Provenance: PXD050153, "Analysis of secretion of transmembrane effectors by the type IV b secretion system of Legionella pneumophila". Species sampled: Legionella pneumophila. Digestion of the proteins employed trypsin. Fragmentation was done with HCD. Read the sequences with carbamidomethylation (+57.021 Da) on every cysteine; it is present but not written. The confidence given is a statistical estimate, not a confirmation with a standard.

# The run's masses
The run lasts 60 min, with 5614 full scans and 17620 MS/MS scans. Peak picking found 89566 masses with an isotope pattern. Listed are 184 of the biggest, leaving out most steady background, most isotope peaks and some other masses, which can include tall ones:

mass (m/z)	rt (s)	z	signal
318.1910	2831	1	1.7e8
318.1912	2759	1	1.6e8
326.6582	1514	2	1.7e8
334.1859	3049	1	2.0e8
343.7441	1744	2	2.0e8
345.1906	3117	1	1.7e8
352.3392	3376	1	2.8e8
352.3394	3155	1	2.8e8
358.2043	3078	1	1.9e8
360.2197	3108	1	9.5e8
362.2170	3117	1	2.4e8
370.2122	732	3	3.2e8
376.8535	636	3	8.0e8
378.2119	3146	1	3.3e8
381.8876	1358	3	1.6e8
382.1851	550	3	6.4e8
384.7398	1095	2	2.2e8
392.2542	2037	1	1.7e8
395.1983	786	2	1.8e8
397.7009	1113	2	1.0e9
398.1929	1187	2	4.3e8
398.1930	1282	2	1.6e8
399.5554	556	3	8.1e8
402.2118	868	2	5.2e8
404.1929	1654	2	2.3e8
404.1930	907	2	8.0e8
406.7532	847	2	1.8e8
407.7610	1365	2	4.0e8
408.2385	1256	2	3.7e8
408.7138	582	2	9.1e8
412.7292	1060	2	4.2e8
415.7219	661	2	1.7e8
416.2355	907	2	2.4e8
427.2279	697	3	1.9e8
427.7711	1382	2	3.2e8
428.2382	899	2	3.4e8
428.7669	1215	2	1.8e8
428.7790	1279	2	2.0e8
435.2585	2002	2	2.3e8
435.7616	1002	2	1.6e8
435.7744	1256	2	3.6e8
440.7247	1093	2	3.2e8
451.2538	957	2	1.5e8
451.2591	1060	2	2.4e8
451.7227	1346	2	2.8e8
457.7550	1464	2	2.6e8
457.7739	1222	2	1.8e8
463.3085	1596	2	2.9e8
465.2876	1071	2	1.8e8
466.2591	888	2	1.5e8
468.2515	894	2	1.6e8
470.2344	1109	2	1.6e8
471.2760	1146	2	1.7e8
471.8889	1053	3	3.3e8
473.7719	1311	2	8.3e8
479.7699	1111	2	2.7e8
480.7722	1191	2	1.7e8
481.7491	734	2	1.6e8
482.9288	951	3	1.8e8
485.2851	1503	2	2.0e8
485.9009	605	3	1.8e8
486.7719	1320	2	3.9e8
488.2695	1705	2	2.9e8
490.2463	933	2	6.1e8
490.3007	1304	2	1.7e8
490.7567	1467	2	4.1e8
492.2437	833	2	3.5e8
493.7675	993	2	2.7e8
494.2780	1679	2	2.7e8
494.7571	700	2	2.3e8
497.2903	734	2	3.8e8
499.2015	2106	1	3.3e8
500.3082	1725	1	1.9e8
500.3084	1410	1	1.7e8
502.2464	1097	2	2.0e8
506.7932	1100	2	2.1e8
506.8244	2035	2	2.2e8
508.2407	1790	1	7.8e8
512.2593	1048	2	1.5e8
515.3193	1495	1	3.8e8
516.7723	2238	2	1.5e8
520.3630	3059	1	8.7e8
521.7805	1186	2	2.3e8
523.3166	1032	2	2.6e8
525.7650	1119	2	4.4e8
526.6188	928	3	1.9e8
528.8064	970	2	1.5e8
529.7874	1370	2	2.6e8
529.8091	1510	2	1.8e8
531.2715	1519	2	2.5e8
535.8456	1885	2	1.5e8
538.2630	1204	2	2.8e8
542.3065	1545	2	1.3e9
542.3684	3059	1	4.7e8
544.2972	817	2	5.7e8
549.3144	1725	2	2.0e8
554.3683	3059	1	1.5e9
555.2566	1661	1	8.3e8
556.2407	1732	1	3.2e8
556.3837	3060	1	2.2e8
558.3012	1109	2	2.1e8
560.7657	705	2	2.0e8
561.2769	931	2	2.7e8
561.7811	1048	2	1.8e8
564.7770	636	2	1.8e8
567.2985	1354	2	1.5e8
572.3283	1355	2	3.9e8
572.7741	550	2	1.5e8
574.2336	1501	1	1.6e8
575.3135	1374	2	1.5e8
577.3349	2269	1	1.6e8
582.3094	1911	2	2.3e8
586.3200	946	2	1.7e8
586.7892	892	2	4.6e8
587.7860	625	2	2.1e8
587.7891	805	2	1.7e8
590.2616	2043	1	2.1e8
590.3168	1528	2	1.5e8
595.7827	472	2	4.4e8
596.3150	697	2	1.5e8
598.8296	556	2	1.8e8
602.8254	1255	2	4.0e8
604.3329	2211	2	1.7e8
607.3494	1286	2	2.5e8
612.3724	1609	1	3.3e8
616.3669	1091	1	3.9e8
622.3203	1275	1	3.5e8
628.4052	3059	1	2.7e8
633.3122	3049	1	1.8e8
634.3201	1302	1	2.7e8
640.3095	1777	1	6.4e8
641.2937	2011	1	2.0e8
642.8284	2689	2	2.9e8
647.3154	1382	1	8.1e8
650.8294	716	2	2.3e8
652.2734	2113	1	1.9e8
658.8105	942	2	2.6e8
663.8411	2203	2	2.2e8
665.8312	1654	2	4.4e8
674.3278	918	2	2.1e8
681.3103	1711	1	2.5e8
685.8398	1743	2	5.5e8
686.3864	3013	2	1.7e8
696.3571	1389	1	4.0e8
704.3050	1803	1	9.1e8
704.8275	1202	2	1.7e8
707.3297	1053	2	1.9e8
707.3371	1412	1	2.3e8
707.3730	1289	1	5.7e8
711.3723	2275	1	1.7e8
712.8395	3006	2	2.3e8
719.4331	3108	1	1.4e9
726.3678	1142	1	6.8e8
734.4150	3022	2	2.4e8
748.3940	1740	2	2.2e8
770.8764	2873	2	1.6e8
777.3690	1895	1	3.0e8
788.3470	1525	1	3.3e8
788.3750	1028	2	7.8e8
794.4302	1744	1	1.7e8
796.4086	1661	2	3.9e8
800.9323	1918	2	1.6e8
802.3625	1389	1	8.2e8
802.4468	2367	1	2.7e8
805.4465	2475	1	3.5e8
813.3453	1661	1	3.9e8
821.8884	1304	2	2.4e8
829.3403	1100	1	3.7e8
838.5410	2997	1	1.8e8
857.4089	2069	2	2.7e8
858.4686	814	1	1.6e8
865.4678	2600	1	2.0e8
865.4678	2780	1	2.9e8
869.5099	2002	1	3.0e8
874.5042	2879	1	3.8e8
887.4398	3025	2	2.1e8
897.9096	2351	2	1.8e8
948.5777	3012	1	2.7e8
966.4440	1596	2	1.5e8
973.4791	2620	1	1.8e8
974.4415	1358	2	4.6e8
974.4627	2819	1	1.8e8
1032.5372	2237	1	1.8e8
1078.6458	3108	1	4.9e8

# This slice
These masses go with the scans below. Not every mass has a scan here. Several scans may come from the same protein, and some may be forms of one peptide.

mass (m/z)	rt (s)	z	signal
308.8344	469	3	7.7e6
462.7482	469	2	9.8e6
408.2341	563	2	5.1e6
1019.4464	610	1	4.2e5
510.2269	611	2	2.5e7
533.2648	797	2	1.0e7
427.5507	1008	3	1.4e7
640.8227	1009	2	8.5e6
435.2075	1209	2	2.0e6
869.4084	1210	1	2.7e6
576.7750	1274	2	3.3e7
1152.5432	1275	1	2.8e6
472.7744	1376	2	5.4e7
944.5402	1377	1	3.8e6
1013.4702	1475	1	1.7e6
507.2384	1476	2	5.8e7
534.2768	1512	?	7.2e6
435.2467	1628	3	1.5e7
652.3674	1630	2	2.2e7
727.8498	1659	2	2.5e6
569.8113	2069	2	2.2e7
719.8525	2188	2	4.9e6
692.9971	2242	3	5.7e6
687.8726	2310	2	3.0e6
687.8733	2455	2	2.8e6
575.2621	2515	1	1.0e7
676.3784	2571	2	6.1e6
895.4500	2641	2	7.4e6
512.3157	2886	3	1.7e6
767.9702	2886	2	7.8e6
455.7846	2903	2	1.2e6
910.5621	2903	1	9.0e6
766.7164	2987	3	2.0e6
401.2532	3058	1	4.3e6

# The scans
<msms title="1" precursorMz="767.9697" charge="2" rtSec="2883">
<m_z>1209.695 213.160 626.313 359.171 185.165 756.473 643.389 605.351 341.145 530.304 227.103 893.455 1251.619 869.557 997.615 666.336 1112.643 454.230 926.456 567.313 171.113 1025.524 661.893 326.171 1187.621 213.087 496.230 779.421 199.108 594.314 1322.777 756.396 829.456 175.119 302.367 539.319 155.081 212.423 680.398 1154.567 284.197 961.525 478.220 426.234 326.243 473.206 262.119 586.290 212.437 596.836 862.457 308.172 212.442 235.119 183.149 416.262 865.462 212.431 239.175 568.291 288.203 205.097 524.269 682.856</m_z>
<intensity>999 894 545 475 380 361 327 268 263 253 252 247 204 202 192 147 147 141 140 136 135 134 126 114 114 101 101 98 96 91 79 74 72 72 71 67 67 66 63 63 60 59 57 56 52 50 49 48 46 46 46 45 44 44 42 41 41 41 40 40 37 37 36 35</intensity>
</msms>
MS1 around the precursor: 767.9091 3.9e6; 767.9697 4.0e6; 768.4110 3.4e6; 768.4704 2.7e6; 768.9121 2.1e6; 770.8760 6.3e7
Top candidate: LVIPDQLLINQLR
Reliability: confident, 99%
Protein: Adenosine monophosphate-protein hydrolase SidD (sidD, Q5ZSQ2)
Labelled peaks:
- y1, 175.119
- a2, 185.165
- internal PD, 213.087
- b2, 213.160
- y2, 288.203
- internal IPD, 326.171
- b3, 326.243
- internal PDQ, 341.145
- y3, 416.262
- internal IPDQ, 454.230
- y4, 530.304
- internal PDQLL, 567.313
- y10-NH3^2, 596.836
- y10^2, 605.351
- y5, 643.389
- y11^2, 661.893
- internal PDQLLI, 680.398
- y6, 756.473
- y7, 869.557
- y8, 997.615
- y9, 1112.643
- y10, 1209.695
- y11, 1322.777

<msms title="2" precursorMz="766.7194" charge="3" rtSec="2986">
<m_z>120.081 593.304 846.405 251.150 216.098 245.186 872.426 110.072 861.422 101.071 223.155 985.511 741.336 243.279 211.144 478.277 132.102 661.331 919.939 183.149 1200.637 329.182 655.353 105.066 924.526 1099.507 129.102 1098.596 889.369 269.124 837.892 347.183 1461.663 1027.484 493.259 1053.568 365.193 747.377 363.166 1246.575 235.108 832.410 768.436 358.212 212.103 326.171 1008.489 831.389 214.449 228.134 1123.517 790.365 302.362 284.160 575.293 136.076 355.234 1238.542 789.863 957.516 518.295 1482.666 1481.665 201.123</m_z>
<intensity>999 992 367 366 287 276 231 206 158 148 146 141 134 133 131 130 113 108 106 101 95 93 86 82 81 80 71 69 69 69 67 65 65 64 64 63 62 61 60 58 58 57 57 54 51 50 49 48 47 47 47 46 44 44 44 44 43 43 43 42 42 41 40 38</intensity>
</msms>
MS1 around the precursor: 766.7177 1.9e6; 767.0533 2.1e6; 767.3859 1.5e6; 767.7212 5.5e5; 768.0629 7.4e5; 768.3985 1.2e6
Top candidate: HLNLDPGNFDDKDPLFSQLL
Reliability: confident, 99%
Protein: Adenosine monophosphate-protein hydrolase SidD (sidD, Q5ZSQ2)
Labelled peaks:
- immonium Q, 101.071
- immonium H, 110.072
- immonium F, 120.081
- y1, 132.102
- internal PL-CO, 183.149
- internal PL, 211.144
- internal SQ, 216.098
- a2, 223.155
- internal LN, 228.134
- internal FS, 235.108
- y2, 245.186
- b2, 251.150
- internal PGN, 269.124
- internal LDP, 326.171
- internal SQL, 329.182
- b3-H2O, 347.183
- y3-H2O, 355.234
- internal PLF, 358.212
- internal FSQ, 363.166
- b3, 365.193
- b4, 478.277
- b5-H2O, 575.293
- b5, 593.304
- b13^2, 741.336
- b7, 747.377
- b14^2, 789.863
- b14^2 isotope, 790.365
- b15-NH3^2, 837.892
- b15^2, 846.405
- b8, 861.422
- b16^2, 919.939
- b9, 1008.489
- b18^2, 1027.484
- b10, 1123.517
- b11, 1238.542
- b13, 1481.665
- b13 isotope, 1482.666

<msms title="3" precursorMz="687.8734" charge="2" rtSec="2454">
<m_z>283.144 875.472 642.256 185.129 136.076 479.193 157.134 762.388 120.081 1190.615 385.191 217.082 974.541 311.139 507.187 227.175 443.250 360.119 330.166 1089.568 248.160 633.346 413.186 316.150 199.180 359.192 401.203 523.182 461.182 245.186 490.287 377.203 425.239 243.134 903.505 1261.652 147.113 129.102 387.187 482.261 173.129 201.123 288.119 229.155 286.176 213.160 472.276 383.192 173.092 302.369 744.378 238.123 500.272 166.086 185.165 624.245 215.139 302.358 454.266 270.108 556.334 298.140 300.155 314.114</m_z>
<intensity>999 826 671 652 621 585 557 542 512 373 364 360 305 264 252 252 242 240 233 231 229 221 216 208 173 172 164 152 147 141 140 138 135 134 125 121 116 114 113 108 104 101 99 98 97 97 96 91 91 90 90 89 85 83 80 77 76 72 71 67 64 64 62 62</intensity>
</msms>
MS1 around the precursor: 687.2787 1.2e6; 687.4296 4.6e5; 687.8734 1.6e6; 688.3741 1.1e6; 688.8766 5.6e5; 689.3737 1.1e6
Top candidate: LATDVIEE[+14.0157]LETK
Reliability: fairly confident, 85%
Alternatives: something unlisted - doubtful, 15%
Protein: Adenosine monophosphate-protein hydrolase SidD (sidD, Q5ZSQ2)
Labelled peaks:
- y1-H2O, 129.102
- y1, 147.113
- a2, 157.134
- b2, 185.129
- y2, 248.160
- internal ATD-H2O, 270.108
- b3, 286.176
- internal ATD, 288.119
- internal TDV-H2O, 298.140
- internal TDV, 316.150
- y3-H2O, 359.192
- y3, 377.203
- b4-H2O, 383.192
- internal ATDV, 387.187
- b4, 401.203
- y4-H2O, 472.276
- b5-H2O, 482.261
- y4, 490.287
- b5, 500.272
- y5, 633.346
- y6-H2O, 744.378
- y6, 762.388
- y7, 875.472
- y8, 974.541
- y9, 1089.568
- y10, 1190.615
- y11, 1261.652

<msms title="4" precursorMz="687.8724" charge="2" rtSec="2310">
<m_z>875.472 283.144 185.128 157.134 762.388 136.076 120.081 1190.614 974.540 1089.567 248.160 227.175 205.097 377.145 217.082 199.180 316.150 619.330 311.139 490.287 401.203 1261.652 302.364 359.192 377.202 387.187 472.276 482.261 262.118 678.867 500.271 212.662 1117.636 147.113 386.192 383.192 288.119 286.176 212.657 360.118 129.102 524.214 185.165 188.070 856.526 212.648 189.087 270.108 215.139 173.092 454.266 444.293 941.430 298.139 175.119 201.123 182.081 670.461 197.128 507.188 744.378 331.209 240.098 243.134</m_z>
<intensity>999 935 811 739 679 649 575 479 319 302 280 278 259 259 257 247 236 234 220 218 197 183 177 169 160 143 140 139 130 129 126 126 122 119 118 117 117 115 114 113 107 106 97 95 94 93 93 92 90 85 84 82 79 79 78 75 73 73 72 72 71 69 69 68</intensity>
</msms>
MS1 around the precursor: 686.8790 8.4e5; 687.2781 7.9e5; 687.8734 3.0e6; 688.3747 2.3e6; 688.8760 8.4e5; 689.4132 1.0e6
Same precursor as scan 3, but 2 min earlier. A modification may sit on another residue here, which would move the fragments between the two sites. Shared peaks include that scan's y3, y4, y6, y7, y8, y9, y10 and y11.
Top candidate: LATDVIE[+14.0157]ELETK
Reliability: fairly confident, 85%
Alternatives: something unlisted - doubtful, 15%
Protein: Adenosine monophosphate-protein hydrolase SidD (sidD, Q5ZSQ2)
Labelled peaks:
- y1-H2O, 129.102
- y1, 147.113
- a2, 157.134
- internal AT, 173.092
- b2, 185.128
- internal TD-CO, 189.087
- internal EL-CO, 215.139
- internal TD, 217.082
- internal EL, 243.134
- y2, 248.160
- internal ATD-H2O, 270.108
- b3, 286.176
- internal ATD, 288.119
- internal TDV-H2O, 298.139
- internal TDV, 316.150
- y3-H2O, 359.192
- y3, 377.202
- b4-H2O, 383.192
- internal IE[+14.0157]E, 386.192
- internal ATDV, 387.187
- b4, 401.203
- y4-H2O, 472.276
- b5-H2O, 482.261
- y4, 490.287
- b5, 500.271
- y5, 619.330
- parent-H2O^2, 678.867
- y6-H2O, 744.378
- y6, 762.388
- y7, 875.472
- y8, 974.540
- y9, 1089.567
- y10, 1190.614
- y11, 1261.652

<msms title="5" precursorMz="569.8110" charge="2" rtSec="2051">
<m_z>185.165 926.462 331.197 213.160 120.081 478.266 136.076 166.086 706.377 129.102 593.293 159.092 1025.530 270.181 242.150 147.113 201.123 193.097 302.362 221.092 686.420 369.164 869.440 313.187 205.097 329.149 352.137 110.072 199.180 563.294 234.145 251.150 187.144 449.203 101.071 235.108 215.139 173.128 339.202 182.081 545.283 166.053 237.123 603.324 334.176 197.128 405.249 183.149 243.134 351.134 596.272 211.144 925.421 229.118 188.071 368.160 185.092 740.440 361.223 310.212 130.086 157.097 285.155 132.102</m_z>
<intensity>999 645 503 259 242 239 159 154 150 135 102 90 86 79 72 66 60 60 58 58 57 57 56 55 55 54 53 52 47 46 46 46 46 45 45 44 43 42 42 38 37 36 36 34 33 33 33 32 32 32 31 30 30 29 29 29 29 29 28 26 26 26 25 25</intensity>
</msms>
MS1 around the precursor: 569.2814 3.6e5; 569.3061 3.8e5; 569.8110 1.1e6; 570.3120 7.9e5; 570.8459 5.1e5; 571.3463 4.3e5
Top candidate: LVGYLDFPSK
Reliability: confident, 99%
Protein: Adenosine monophosphate-protein hydrolase SidD (sidD, Q5ZSQ2)
Labelled peaks:
- immonium F, 120.081
- y1-H2O, 129.102
- y1-NH3, 130.086
- immonium Y, 136.076
- y1, 147.113
- internal VG, 157.097
- internal PS, 185.092
- a2, 185.165
- internal GY-CO, 193.097
- internal LD-CO, 201.123
- b2, 213.160
- internal GY, 221.092
- internal LD, 229.118
- y2, 234.145
- b3, 270.181
- y3-H2O, 313.187
- y3, 331.197
- internal GYL, 334.176
- internal GYLD, 449.203
- y4, 478.266
- y5, 593.293
- y6, 706.377
- y7, 869.440
- y8, 926.462
- y9, 1025.530

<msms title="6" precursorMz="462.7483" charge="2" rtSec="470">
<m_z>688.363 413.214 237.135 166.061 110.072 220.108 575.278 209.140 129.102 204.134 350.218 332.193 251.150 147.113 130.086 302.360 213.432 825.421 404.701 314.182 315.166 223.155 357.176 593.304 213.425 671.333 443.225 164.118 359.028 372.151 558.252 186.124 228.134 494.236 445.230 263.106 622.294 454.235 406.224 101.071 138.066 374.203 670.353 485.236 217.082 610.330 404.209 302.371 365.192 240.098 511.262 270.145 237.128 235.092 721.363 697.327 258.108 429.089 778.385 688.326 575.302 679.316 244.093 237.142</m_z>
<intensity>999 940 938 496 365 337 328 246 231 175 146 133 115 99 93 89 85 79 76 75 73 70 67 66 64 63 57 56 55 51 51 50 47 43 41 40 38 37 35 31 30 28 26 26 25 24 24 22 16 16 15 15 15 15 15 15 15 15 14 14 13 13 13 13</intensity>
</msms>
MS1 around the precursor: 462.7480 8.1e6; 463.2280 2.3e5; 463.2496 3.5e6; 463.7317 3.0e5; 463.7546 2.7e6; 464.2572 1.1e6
Top candidate: VHLNEQGK
Reliability: confident, 99%
Protein: Adenosine monophosphate-protein hydrolase SidD (sidD, Q5ZSQ2)
Labelled peaks:
- immonium Q, 101.071
- immonium H, 110.072
- y1-H2O, 129.102
- y1-NH3, 130.086
- y1, 147.113
- y2-H2O, 186.124
- y2, 204.134
- a2, 209.140
- internal HL-CO, 223.155
- internal LN, 228.134
- b2, 237.135
- internal EQ-H2O, 240.098
- internal NE, 244.093
- internal HL, 251.150
- internal EQ, 258.108
- y3-H2O, 314.182
- y3-NH3, 315.166
- y3, 332.193
- b3, 350.218
- internal LNE, 357.176
- internal HLN, 365.192
- internal NEQ, 372.151
- y7-H2O^2, 404.209
- y7-NH3^2, 404.701
- y7^2, 413.214
- y4-H2O, 443.225
- parent-NH3^2, 454.235
- internal LNEQ, 485.236
- internal HLNE, 494.236
- y5-NH3, 558.252
- y5, 575.278
- b5, 593.304
- y6-H2O, 670.353
- y6-NH3, 671.333
- y6, 688.363
- b6, 721.363
- b7, 778.385
- y7, 825.421

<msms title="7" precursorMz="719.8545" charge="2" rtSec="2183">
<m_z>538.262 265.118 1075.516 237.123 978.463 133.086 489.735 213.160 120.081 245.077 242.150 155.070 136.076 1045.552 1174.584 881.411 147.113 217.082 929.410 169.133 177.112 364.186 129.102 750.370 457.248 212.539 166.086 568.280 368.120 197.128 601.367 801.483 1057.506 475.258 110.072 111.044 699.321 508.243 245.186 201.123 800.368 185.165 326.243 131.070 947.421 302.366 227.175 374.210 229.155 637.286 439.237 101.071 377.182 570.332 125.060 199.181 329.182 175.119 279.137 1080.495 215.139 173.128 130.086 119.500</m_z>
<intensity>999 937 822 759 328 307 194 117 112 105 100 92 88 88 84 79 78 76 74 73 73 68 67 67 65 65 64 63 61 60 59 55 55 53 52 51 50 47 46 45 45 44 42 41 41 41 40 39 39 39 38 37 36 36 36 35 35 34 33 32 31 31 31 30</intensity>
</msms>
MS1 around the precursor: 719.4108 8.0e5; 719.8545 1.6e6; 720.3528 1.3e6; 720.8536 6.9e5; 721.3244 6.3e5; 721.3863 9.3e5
Top candidate: TYVPPMLEMTEK
Reliability: confident, 99%
Protein: Adenosine monophosphate-protein hydrolase SidD (sidD, Q5ZSQ2)
Labelled peaks:
- y1-H2O, 129.102
- y1-NH3, 130.086
- immonium Y, 136.076
- y1, 147.113
- internal VP-CO, 169.133
- internal VP, 197.128
- a2, 237.123
- b2, 265.118
- b3, 364.186
- internal PPML, 439.237
- internal YVPP, 457.248
- y8^2, 489.735
- y4, 508.243
- y9^2, 538.262
- internal PPMLE, 568.280
- y5, 637.286
- internal PPMLEM, 699.321
- y6, 750.370
- y7, 881.411
- y8, 978.463
- y9-H2O, 1057.506
- y9, 1075.516
- y10, 1174.584

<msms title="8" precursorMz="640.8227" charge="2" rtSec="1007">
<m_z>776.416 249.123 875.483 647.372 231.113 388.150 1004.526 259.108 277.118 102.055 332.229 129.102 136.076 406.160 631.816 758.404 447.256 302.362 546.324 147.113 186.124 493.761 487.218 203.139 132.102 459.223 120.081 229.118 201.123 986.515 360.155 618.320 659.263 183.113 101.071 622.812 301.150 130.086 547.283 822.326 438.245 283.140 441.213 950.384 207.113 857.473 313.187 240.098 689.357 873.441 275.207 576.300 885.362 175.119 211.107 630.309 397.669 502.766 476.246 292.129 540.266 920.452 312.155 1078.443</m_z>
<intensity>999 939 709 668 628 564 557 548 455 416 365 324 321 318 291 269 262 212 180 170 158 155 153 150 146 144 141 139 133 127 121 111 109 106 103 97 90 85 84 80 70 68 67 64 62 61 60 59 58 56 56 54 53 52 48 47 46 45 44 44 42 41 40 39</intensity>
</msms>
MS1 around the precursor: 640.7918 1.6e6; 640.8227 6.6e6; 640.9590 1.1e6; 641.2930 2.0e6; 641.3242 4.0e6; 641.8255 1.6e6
Top candidate: EFEVETVDGKK
Reliability: confident, 99%
Protein: Adenosine monophosphate-protein hydrolase SidD (sidD, Q5ZSQ2)
Labelled peaks:
- a1, 102.055
- immonium F, 120.081
- y1-H2O, 129.102
- y1-NH3, 130.086
- y1, 147.113
- internal TV-H2O, 183.113
- internal GK, 186.124
- internal TV, 201.123
- internal EV-H2O, 211.107
- internal EV, 229.118
- a2, 249.123
- b2-H2O, 259.108
- y2, 275.207
- b2, 277.118
- internal DGK, 301.150
- y3, 332.229
- b3-H2O, 388.150
- b3, 406.160
- y8^2, 438.245
- y4, 447.256
- b4-H2O, 487.218
- y9-H2O^2, 493.761
- y9^2, 502.766
- y5, 546.324
- y10^2, 576.300
- parent-H2O^2, 631.816
- y6, 647.372
- y7-H2O, 758.404
- y7, 776.416
- y8-H2O, 857.473
- y8, 875.483
- y9-H2O, 986.515
- y9, 1004.526

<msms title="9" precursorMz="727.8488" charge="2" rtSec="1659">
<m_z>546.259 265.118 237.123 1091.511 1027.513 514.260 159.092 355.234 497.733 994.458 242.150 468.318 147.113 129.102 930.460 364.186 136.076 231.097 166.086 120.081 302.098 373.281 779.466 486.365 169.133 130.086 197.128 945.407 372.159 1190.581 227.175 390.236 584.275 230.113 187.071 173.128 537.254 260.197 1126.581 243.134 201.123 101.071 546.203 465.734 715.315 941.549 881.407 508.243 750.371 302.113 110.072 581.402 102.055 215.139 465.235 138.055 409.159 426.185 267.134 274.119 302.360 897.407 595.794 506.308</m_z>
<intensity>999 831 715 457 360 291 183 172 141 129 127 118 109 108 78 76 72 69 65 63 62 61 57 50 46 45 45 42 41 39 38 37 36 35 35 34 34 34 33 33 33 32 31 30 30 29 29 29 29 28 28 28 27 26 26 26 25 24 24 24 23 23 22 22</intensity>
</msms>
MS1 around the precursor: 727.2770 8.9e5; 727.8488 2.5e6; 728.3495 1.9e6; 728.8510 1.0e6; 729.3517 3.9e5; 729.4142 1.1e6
Relative to scan 7, this peptide measures about 15.99 Da heavier. Shared peaks include that scan's b2, b3, y1, y4 and y6. Shifted by that mass, divided by the ion's charge: scan 7's y7 to 897.407, y8 to 994.458, y8^2 to 497.733, y9 to 1091.511, y9^2 to 546.259.
Top candidate: TYVPPM[+15.9949]LEMTEK
Reliability: confident, 99%
Protein: Adenosine monophosphate-protein hydrolase SidD (sidD, Q5ZSQ2)
Labelled peaks:
- immonium E, 102.055
- y1-H2O, 129.102
- y1-NH3, 130.086
- immonium Y, 136.076
- y1, 147.113
- internal VP-CO, 169.133
- internal VP, 197.128
- internal LE-CO, 215.139
- internal TE, 231.097
- a2, 237.123
- internal LE, 243.134
- b2, 265.118
- b3, 364.186
- y8-CH4SO^2, 465.734
- y8^2, 497.733
- y4, 508.243
- y9-CH4SO^2, 514.260
- y9-H2O^2, 537.254
- y9^2, 546.259
- internal PPM[+15.9949]LE, 584.275
- y10^2, 595.794
- internal PPM[+15.9949]LEM, 715.315
- y6, 750.371
- y7, 897.407
- y8-CH4SO, 930.460
- y8, 994.458
- y9-CH4SO, 1027.513
- y9, 1091.511
- y10-CH4SO, 1126.581
- y10, 1190.581

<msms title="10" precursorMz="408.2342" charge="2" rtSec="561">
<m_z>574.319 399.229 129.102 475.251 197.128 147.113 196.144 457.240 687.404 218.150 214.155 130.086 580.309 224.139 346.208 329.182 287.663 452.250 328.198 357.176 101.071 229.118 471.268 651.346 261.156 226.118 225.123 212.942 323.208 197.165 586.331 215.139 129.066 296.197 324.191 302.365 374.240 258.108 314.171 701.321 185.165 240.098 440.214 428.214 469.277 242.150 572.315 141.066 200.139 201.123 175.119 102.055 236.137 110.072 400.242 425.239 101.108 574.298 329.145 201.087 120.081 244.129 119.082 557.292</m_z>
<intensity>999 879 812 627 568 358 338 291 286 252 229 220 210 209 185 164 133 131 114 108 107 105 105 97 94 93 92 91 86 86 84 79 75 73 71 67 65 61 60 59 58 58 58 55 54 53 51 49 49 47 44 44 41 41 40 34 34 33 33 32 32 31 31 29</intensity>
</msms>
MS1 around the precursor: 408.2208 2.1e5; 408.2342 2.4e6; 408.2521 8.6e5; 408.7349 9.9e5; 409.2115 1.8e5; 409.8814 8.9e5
Top candidate: QLVEQAK
Reliability: confident, 99%
Protein: Adenosine monophosphate-protein hydrolase SidD (sidD, Q5ZSQ2)
Labelled peaks:
- a1, 101.071
- immonium K, 101.108
- immonium E, 102.055
- y1-H2O, 129.102
- y1-NH3, 130.086
- y1, 147.113
- y2-H2O, 200.139
- y2-NH3, 201.123
- a2, 214.155
- y2, 218.150
- b2-H2O, 224.139
- b2-NH3, 225.123
- internal VE, 229.118
- internal EQ-H2O, 240.098
- b2, 242.150
- internal EQ, 258.108
- y5^2, 287.663
- b3-H2O, 323.208
- b3-NH3, 324.191
- y3-H2O, 328.198
- internal EQA, 329.145
- y3-NH3, 329.182
- y3, 346.208
- internal VEQ, 357.176
- parent-H2O^2, 399.229
- internal VEQA, 428.214
- b4-H2O, 452.250
- y4-H2O, 457.240
- y4, 475.251
- y5-NH3, 557.292
- y5, 574.319
- b5-H2O, 580.309
- b6-H2O, 651.346
- y6, 687.404

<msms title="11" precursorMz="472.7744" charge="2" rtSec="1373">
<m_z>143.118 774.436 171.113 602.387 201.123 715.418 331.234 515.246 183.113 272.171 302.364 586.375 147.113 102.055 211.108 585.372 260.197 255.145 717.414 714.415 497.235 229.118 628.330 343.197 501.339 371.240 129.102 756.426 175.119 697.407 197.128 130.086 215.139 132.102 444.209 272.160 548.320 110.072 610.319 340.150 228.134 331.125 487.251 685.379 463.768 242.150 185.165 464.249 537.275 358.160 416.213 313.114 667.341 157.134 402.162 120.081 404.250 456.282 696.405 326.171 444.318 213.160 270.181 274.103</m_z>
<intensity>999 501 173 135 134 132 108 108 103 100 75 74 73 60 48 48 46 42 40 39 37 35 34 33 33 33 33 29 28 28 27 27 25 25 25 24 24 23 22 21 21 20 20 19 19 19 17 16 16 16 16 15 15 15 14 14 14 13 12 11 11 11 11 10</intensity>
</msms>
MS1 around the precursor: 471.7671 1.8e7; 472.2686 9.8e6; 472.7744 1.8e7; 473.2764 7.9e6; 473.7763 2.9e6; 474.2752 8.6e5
Top candidate: GIGDTGIAIK
Reliability: confident, 99%
Protein: Adenosine monophosphate-protein hydrolase SidD (sidD, Q5ZSQ2)
Labelled peaks:
- y1-H2O, 129.102
- y1-NH3, 130.086
- a2, 143.118
- y1, 147.113
- b2, 171.113
- b3, 228.134
- internal GIA, 242.150
- y2, 260.197
- internal TGI, 272.160
- internal GDT, 274.103
- internal GDTG, 331.125
- y3, 331.234
- internal TGIA, 343.197
- a5, 416.213
- b5, 444.209
- y4, 444.318
- parent-H2O^2, 463.768
- y5, 501.339
- y6, 602.387
- b8-H2O, 667.341
- y7, 717.414
- y8-H2O, 756.426
- y8, 774.436

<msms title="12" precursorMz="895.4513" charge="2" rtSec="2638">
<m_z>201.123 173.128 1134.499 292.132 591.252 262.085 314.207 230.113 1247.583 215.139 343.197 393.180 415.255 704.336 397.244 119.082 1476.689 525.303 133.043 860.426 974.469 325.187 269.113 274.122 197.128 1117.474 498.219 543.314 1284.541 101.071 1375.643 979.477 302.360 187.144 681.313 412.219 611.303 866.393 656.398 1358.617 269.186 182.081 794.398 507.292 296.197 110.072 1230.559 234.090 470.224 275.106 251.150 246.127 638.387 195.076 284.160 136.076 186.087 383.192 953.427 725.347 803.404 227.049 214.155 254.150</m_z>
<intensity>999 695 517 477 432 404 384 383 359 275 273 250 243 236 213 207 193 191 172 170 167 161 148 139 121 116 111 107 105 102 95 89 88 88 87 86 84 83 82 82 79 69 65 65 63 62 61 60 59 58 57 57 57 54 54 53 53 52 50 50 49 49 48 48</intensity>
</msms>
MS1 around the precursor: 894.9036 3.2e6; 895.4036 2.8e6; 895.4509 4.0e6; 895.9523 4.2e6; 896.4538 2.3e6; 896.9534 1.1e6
Top candidate: SIITQICNGVLHGQSY
Reliability: confident, 99%
Protein: Adenosine monophosphate-protein hydrolase SidD (sidD, Q5ZSQ2)
Labelled peaks:
- immonium Q, 101.071
- immonium H, 110.072
- immonium C(cam), 133.043
- immonium Y, 136.076
- a2, 173.128
- y1, 182.081
- internal GQ, 186.087
- internal IT-CO, 187.144
- internal IT-H2O, 197.128
- b2, 201.123
- internal IT, 215.139
- internal TQ, 230.113
- internal IC-CO, 246.127
- internal LH, 251.150
- y2, 269.113
- internal IC, 274.122
- b3-H2O, 296.197
- b3, 314.207
- internal ITQ-H2O, 325.187
- internal ITQ, 343.197
- b4-H2O, 397.244
- b4, 415.255
- b5-H2O, 525.303
- b5, 543.314
- y5, 591.252
- b6-H2O, 638.387
- b6, 656.398
- y6, 704.336
- y7, 803.404
- y8, 860.426
- y9, 974.469
- y10-NH3, 1117.474
- y10, 1134.499
- y11-NH3, 1230.559
- y11, 1247.583
- y12-NH3, 1358.617
- y12, 1375.643
- y13, 1476.689

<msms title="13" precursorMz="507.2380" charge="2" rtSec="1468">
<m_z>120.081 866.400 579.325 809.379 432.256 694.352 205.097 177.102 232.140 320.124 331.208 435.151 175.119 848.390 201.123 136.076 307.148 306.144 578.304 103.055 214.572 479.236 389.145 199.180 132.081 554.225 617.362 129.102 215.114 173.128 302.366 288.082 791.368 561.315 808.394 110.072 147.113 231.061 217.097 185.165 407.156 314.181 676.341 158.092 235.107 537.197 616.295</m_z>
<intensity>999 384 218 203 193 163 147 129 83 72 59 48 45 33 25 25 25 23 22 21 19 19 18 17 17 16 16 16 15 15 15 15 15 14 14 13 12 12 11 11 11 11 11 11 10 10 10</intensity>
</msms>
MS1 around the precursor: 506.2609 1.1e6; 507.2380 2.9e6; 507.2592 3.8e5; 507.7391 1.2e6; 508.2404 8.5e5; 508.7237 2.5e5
Top candidate: FGDDFTVGR
Reliability: confident, 99%
Protein: Adenosine monophosphate-protein hydrolase SidD (sidD, Q5ZSQ2)
Labelled peaks:
- immonium F, 120.081
- y1-NH3, 158.092
- internal TV-CO, 173.128
- y1, 175.119
- a2, 177.102
- internal TV, 201.123
- b2, 205.097
- y2-NH3, 215.114
- internal DD, 231.061
- y2, 232.140
- internal GDD, 288.082
- y3-NH3, 314.181
- b3, 320.124
- y3, 331.208
- a4, 407.156
- y4, 432.256
- b4, 435.151
- y5-H2O, 561.315
- y5, 579.325
- y6-H2O, 676.341
- y6, 694.352
- y7-H2O, 791.368
- y7, 809.379
- y8-H2O, 848.390
- y8, 866.400

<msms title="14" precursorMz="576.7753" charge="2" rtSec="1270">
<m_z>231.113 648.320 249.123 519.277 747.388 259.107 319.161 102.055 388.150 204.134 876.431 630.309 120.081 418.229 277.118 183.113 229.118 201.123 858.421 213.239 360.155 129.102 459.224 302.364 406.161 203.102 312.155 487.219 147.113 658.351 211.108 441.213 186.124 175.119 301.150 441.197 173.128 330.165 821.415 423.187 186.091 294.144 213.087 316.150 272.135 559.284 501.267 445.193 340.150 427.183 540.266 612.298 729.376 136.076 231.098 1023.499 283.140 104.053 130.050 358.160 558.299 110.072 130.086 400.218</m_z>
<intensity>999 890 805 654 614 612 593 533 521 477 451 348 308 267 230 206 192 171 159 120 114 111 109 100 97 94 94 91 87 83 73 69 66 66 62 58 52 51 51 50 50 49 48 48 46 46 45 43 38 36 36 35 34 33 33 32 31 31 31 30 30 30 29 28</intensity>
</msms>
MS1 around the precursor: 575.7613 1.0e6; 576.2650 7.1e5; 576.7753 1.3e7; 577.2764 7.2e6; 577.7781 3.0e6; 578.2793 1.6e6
Against scan 8, this peptide measures about 128.09 Da lighter. Recurring here: that scan's b2, b3 and y1. Shifted by that mass: that scan's y3 to 204.134 (y2 here), y4 to 319.161 (y3 here), y5 to 418.229 (y4 here), y6 to 519.277 (y5 here), y7 to 648.320 (y6 here).
Top candidate: EFEVETVDGK
Reliability: confident, 99%
Protein: Adenosine monophosphate-protein hydrolase SidD (sidD, Q5ZSQ2)
Labelled peaks:
- a1, 102.055
- immonium F, 120.081
- y1-H2O, 129.102
- y1-NH3, 130.086
- y1, 147.113
- internal TV-CO, 173.128
- internal TV-H2O, 183.113
- y2-H2O, 186.124
- internal TV, 201.123
- internal ET-CO, 203.102
- y2, 204.134
- internal EV-H2O, 211.108
- internal ET-H2O, 213.087
- internal EV, 229.118
- internal ET, 231.098
- a2, 249.123
- b2-H2O, 259.107
- b2, 277.118
- y3-H2O, 301.150
- internal VET-H2O, 312.155
- y6-NH3^2, 316.150
- y3, 319.161
- internal VET, 330.165
- internal EVE-H2O, 340.150
- internal EVE, 358.160
- b3-H2O, 388.150
- y4-H2O, 400.218
- b3, 406.161
- y4, 418.229
- internal ETVD, 445.193
- b4-H2O, 487.219
- y5-H2O, 501.267
- y5, 519.277
- y6-H2O, 630.309
- y6, 648.320
- y7-H2O, 729.376
- y7, 747.388
- y8-H2O, 858.421
- y8, 876.431
- y9, 1023.499

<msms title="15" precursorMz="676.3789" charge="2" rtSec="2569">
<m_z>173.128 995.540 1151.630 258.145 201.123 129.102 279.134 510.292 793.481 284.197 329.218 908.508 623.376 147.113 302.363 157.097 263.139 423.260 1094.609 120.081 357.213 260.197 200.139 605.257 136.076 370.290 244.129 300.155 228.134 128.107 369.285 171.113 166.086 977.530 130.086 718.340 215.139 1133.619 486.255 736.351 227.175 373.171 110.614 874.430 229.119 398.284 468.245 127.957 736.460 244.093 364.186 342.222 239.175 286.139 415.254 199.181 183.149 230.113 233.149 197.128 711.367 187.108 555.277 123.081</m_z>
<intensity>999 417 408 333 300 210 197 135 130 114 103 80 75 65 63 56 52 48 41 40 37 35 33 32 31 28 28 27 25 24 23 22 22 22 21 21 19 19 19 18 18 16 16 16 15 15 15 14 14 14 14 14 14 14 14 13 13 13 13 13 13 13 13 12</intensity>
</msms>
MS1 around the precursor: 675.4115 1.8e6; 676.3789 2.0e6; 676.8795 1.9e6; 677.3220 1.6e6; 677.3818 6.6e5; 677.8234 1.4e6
Top candidate: SIGVSDGLLSYIK
Reliability: confident, 99%
Protein: Adenosine monophosphate-protein hydrolase SidD (sidD, Q5ZSQ2)
Labelled peaks:
- y1-H2O, 129.102
- y1-NH3, 130.086
- immonium Y, 136.076
- y1, 147.113
- internal GV, 157.097
- internal IG, 171.113
- a2, 173.128
- internal VS, 187.108
- internal LL-CO, 199.181
- b2, 201.123
- internal LL, 227.175
- internal GVS, 244.129
- b3, 258.145
- y2, 260.197
- internal GLL, 284.197
- internal DGL, 286.139
- a4, 329.218
- b4, 357.213
- internal LSY, 364.186
- internal SDGL, 373.171
- y3, 423.260
- y4, 510.292
- y5, 623.376
- b8-H2O, 711.367
- y6, 736.460
- y7, 793.481
- y8, 908.508
- y9-H2O, 977.530
- y9, 995.540
- y10, 1094.609
- y11-H2O, 1133.619
- y11, 1151.630

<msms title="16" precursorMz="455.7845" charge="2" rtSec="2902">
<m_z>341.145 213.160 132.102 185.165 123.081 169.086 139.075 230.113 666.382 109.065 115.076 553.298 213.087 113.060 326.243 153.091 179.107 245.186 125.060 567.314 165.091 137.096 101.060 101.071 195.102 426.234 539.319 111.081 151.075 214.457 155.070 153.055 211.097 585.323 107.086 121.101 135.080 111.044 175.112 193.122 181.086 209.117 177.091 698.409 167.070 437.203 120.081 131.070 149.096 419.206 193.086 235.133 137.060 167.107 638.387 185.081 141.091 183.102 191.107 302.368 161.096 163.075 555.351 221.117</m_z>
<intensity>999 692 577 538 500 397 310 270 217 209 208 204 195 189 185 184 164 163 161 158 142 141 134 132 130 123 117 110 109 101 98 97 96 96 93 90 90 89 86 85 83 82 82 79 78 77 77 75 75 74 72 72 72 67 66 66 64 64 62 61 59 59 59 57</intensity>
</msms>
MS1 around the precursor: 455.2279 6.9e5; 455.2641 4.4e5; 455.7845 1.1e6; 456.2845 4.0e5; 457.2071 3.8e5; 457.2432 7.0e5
Against scan 1, this peptide measures about 624.37 Da lighter. Shared peaks include scan 1's b2 and b3. Shifted by that mass: scan 1's y6 to 132.102 (y1 here), y7 to 245.186 (y2 here), y10 to 585.323 (y5 here), y11 to 698.409 (y6 here).
Top candidate: LVIPDQLL
Reliability: fairly confident, 90%
Protein: Adenosine monophosphate-protein hydrolase SidD (sidD, Q5ZSQ2)
Labelled peaks:
- immonium Q, 101.071
- y1, 132.102
- a2, 185.165
- b2, 213.160
- y2, 245.186
- b3, 326.243
- internal PDQ, 341.145
- y5-H2O, 567.314
- y5, 585.323
- a6, 638.387
- b6, 666.382
- y6, 698.409

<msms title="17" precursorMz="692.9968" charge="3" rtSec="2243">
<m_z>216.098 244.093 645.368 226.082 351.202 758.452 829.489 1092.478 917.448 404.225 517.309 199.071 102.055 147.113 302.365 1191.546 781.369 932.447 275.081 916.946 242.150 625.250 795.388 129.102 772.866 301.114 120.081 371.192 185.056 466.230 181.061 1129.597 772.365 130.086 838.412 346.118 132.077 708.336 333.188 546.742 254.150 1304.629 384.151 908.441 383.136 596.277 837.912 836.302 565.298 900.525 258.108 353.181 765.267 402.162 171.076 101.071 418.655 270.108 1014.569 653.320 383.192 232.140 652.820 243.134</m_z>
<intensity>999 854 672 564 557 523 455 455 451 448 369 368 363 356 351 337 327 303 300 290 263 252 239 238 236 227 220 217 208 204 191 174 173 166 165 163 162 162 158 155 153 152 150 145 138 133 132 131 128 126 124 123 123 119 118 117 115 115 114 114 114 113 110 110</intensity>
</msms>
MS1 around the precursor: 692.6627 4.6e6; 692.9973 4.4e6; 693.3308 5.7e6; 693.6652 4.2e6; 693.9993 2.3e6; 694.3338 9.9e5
Top candidate: NEGTIEQLVCHTEVDGFK via the M+1 peak
Reliability: confident, 99%
Protein: Adenosine monophosphate-protein hydrolase SidD (sidD, Q5ZSQ2)
Labelled peaks:
- immonium Q, 101.071
- immonium E, 102.055
- immonium F, 120.081
- y1-H2O, 129.102
- y1-NH3, 130.086
- y1, 147.113
- a2, 216.098
- b2-H2O, 226.082
- internal QL, 242.150
- internal IE, 243.134
- b2, 244.093
- internal EQ, 258.108
- b3, 301.114
- y3, 351.202
- internal IEQ-H2O, 353.181
- internal IEQ, 371.192
- b4-H2O, 384.151
- b4, 402.162
- y4, 466.230
- y9^2, 546.742
- y5, 565.298
- y10^2, 596.277
- y11^2, 652.820
- y11^2 isotope, 653.320
- y12-NH3^2, 708.336
- y13-H2O^2, 772.365
- y13-H2O^2 isotope, 772.866
- y13^2, 781.369
- y7, 795.388
- y14^2, 837.912
- y14^2 isotope, 838.412
- y16-NH3^2, 908.441
- y16^2, 916.946
- y16^2 isotope, 917.448
- y8, 932.447
- y9, 1092.478
- y10, 1191.546
- y11, 1304.629

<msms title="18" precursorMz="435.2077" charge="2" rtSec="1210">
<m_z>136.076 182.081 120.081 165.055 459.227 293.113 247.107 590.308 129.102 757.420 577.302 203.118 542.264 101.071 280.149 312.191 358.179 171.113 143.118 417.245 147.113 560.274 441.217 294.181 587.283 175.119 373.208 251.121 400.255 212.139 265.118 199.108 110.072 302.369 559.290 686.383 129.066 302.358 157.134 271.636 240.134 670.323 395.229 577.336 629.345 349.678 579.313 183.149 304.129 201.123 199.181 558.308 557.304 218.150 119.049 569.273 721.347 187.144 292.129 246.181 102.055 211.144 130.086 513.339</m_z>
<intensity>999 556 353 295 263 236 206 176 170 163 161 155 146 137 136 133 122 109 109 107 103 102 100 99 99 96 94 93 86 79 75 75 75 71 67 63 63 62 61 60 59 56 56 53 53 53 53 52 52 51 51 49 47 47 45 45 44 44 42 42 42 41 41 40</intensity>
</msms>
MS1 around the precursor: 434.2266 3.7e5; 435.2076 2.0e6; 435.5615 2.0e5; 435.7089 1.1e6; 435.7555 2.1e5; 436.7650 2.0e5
Top candidate: TPLM[+15.9949]TQY
Reliability: confident, 99%
Protein: Adenosine monophosphate-protein hydrolase SidD (sidD, Q5ZSQ2)
Labelled peaks:
- immonium Q, 101.071
- immonium Y, 136.076
- a2, 171.113
- y1, 182.081
- b2, 199.108
- y2-H2O, 292.129
- y2-NH3, 293.113
- b3-H2O, 294.181
- b3, 312.191
- internal PLM[+15.9949], 358.179
- b4-CH4SO, 395.229
- b4-H2O, 441.217
- b4, 459.227
- b5-H2O, 542.264
- b5, 560.274
- internal PLM[+15.9949]TQ, 587.283
- b6-H2O, 670.323

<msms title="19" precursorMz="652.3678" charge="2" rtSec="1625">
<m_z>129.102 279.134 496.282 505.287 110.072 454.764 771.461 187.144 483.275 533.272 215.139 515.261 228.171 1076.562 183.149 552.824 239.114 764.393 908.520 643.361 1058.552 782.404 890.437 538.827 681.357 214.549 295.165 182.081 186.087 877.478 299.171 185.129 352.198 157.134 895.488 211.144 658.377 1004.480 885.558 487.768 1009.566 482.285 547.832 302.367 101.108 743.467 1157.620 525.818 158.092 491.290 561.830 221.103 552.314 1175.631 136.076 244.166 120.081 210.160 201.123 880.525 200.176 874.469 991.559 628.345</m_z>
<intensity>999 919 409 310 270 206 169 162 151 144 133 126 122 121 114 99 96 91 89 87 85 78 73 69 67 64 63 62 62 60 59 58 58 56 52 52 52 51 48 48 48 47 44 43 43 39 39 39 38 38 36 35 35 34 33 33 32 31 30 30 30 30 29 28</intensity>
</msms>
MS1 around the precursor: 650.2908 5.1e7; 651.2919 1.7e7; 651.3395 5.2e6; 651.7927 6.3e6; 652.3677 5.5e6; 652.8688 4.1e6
Top candidate: KVTESLIHTIY
Reliability: confident, 99%
Protein: Adenosine monophosphate-protein hydrolase SidD (sidD, Q5ZSQ2)
Labelled peaks:
- a1, 101.108
- immonium H, 110.072
- immonium Y, 136.076
- y1, 182.081
- internal TI-CO, 187.144
- a2, 200.176
- internal VT, 201.123
- b2-H2O, 210.160
- b2-NH3, 211.144
- internal TI, 215.139
- internal HT-H2O, 221.103
- b2, 228.171
- internal HT, 239.114
- y2, 295.165
- internal IHT, 352.198
- b8^2, 454.764
- b9-H2O^2, 496.282
- b9^2, 505.287
- y4-H2O, 515.261
- y4, 533.272
- b10-H2O^2, 552.824
- b10^2, 561.830
- y5-H2O, 628.345
- parent-H2O^2, 643.361
- b6, 658.377
- a7, 743.467
- b7, 771.461
- a8, 880.525
- b8, 908.520
- b9-H2O, 991.559
- b9, 1009.566
- y9-H2O, 1058.552
- y9, 1076.562
- y10-H2O, 1157.620
- y10, 1175.631

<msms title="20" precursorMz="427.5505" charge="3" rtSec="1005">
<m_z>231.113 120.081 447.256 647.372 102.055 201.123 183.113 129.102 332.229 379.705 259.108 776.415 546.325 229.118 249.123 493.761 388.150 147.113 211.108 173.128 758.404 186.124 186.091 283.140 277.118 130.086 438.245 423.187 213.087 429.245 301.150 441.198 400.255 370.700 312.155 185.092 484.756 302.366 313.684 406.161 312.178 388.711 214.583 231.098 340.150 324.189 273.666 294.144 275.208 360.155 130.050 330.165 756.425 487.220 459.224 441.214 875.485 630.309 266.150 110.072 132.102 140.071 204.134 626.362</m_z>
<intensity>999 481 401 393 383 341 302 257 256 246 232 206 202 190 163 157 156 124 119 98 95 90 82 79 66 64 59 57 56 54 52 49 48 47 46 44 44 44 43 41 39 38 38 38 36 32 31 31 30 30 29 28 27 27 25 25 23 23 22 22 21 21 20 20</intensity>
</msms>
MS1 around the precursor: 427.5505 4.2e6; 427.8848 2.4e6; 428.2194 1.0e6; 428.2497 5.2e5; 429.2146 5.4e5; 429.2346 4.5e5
Same neutral mass as scan 8, in a different charge state and at about the same time. Recurring here: that scan's y2, y3, y4, y5, y6, y7, y8 and y8^2.
Top candidate: EFEVETVDGKK
Reliability: confident, 99%
Protein: Adenosine monophosphate-protein hydrolase SidD (sidD, Q5ZSQ2)
Labelled peaks:
- a1, 102.055
- immonium F, 120.081
- y1-H2O, 129.102
- y1-NH3, 130.086
- y1, 147.113
- internal TV-CO, 173.128
- internal TV-H2O, 183.113
- internal GK, 186.124
- internal TV, 201.123
- internal EV-H2O, 211.108
- internal ET-H2O, 213.087
- internal EV, 229.118
- internal ET, 231.098
- a2, 249.123
- b2-H2O, 259.108
- y5^2, 273.666
- y2, 275.208
- b2, 277.118
- internal DGK, 301.150
- internal VET-H2O, 312.155
- y6^2, 324.189
- internal VET, 330.165
- y3, 332.229
- y7-H2O^2, 379.705
- b3-H2O, 388.150
- y7^2, 388.711
- b3, 406.161
- y4-H2O, 429.245
- y8^2, 438.245
- y4, 447.256
- b4-H2O, 487.220
- y9-H2O^2, 493.761
- y5, 546.325
- y6, 647.372
- y7-H2O, 758.404
- y7, 776.415
- y8, 875.485

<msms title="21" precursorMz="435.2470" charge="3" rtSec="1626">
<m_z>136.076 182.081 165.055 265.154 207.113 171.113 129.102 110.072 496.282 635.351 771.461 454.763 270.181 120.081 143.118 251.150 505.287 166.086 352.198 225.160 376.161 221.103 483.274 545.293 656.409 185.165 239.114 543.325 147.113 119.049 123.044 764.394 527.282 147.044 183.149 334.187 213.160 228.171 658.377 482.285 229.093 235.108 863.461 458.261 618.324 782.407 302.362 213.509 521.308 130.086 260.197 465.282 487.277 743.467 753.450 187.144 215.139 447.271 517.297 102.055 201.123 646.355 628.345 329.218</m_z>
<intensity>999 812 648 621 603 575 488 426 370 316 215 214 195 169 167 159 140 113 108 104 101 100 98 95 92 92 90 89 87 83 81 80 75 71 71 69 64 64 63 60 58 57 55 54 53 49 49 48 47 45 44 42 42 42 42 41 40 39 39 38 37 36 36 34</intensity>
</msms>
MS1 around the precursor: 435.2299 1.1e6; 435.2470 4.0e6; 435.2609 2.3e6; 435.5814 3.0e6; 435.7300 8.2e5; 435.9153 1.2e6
The same neutral mass as scan 19, in a different charge state and at about the same time. Shared peaks include that scan's b2, b6, b7, b8^2, b9^2 and y1.
Top candidate: KVTESLIHTIY
Reliability: confident, 99%
Protein: Adenosine monophosphate-protein hydrolase SidD (sidD, Q5ZSQ2)
Labelled peaks:
- immonium E, 102.055
- immonium H, 110.072
- immonium Y, 136.076
- y1, 182.081
- b2, 228.171
- b3, 329.218
- internal IHT-H2O, 334.187
- internal IHT, 352.198
- b8^2, 454.763
- b4, 458.261
- internal LIHT, 465.282
- b9-H2O^2, 496.282
- b9^2, 505.287
- a5, 517.297
- b5-H2O, 527.282
- b5, 545.293
- y5-H2O, 628.345
- y5, 646.355
- b6, 658.377
- a7, 743.467
- b7-H2O, 753.450
- b7, 771.461

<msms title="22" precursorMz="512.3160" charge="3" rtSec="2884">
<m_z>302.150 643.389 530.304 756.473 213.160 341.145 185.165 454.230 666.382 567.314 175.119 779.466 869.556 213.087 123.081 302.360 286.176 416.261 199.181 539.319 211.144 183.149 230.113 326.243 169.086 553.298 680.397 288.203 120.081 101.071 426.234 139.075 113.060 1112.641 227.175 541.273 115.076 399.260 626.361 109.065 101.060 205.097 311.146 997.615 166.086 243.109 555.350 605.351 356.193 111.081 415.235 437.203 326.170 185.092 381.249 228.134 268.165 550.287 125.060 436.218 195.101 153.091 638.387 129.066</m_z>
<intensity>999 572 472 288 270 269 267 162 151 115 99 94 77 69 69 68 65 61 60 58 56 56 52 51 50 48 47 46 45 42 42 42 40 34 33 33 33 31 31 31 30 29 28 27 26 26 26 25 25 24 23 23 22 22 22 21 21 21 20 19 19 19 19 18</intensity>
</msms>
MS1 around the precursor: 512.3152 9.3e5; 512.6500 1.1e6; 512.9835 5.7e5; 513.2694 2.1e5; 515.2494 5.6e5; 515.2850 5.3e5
The same neutral mass as scan 1, at another charge and at about the same time. Shared peaks include that scan's y3, y4, y5, y6, y7, y8, y9 and y10^2.
Top candidate: LVIPDQLLINQLR
Reliability: confident, 99%
Protein: Adenosine monophosphate-protein hydrolase SidD (sidD, Q5ZSQ2)
Labelled peaks:
- immonium Q, 101.071
- y1, 175.119
- internal IP-CO, 183.149
- internal PD-CO, 185.092
- a2, 185.165
- internal LL-CO, 199.181
- internal IP, 211.144
- internal PD, 213.087
- b2, 213.160
- internal LL, 227.175
- internal IN, 228.134
- internal NQ, 243.109
- y2, 288.203
- internal IPD, 326.170
- b3, 326.243
- internal PDQ, 341.145
- internal INQ, 356.193
- y3, 416.261
- internal IPDQ, 454.230
- y4, 530.304
- internal PDQLL, 567.314
- y10^2, 605.351
- y5-NH3, 626.361
- a6, 638.387
- y5, 643.389
- b6, 666.382
- internal PDQLLI, 680.397
- y6, 756.473
- b7, 779.466
- y7, 869.556
- y8, 997.615
- y9, 1112.641

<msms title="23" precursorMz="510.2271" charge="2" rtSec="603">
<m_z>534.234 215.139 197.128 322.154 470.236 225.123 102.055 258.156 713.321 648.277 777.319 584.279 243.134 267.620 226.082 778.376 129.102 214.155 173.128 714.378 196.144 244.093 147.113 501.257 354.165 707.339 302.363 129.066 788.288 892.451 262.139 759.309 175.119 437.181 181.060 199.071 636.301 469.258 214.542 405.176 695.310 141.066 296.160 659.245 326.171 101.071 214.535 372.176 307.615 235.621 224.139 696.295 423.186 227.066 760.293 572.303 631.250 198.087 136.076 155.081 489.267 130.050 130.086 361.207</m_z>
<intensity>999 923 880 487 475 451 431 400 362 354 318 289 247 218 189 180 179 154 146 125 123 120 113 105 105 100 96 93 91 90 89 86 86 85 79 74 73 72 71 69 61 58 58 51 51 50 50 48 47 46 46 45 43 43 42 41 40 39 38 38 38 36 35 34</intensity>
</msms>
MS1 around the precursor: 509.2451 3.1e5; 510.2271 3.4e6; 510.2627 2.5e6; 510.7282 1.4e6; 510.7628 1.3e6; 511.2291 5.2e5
Top candidate: ELENPDM[+15.9949]R
Reliability: confident, 99%
Protein: Adenosine monophosphate-protein hydrolase SidD (sidD, Q5ZSQ2)
Labelled peaks:
- a1, 102.055
- y1, 175.119
- a2, 215.139
- b2-H2O, 225.123
- internal EN-H2O, 226.082
- y4-CH4SO^2, 235.621
- b2, 243.134
- internal EN, 244.093
- y2-CH4SO, 258.156
- y4^2, 267.620
- y2, 322.154
- b3-H2O, 354.165
- b3, 372.176
- y3, 437.181
- y4-CH4SO, 470.236
- y4, 534.234
- y5-CH4SO, 584.279
- y5-NH3, 631.250
- y5, 648.277
- y6-CH4SO, 713.321
- y6-H2O, 759.309
- y6-NH3, 760.293
- y6, 777.319

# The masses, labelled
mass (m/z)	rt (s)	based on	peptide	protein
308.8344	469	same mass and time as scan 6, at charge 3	VHLNEQGK	sidD
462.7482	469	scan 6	VHLNEQGK	sidD
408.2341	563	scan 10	QLVEQAK	sidD
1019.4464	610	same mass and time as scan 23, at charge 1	ELENPDM[+15.9949]R	sidD
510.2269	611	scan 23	ELENPDM[+15.9949]R	sidD
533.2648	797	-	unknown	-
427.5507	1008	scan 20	EFEVETVDGKK	sidD
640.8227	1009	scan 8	EFEVETVDGKK	sidD
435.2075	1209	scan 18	TPLM[+15.9949]TQY	sidD
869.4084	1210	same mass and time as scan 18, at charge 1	TPLM[+15.9949]TQY	sidD
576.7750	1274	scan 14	EFEVETVDGK	sidD
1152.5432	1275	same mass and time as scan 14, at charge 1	EFEVETVDGK	sidD
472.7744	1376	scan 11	GIGDTGIAIK	sidD
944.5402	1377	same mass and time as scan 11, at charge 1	GIGDTGIAIK	sidD
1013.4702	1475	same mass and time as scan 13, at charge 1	FGDDFTVGR	sidD
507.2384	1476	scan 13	FGDDFTVGR	sidD
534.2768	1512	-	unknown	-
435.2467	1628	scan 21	KVTESLIHTIY	sidD
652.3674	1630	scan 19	KVTESLIHTIY	sidD
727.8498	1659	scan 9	TYVPPM[+15.9949]LEMTEK	sidD
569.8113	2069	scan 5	LVGYLDFPSK	sidD
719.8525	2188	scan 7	TYVPPMLEMTEK	sidD
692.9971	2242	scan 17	NEGTIEQLVCHTEVDGFK via the M+1 peak	sidD
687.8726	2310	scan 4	LATDVIE[+14.0157]ELETK	sidD
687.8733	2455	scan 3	LATDVIEE[+14.0157]LETK	sidD
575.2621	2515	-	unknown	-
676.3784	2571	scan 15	SIGVSDGLLSYIK	sidD
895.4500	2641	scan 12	SIITQICNGVLHGQSY	sidD
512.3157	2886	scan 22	LVIPDQLLINQLR	sidD
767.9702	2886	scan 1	LVIPDQLLINQLR	sidD
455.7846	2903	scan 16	LVIPDQLL	sidD
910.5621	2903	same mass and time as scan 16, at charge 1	LVIPDQLL	sidD
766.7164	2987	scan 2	HLNLDPGNFDDKDPLFSQLL	sidD
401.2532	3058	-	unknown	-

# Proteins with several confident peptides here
- Scans 1, 2, 3, 4, 5, 6, 7, 8, 9, 10, 11, 12, 13, 14, 15, 16, 17, 18, 19, 20, 21, 22 and 23: 18 peptides of Adenosine monophosphate-protein hydrolase SidD (sidD, Q5ZSQ2). These scans cover residues 39-54, 75-82, 147-157, 189-198, 200-217, 252-274, 282-301, 310-316, 324-345, 350-362, 417-433, 447-454 and 461-472 of its 507 residues.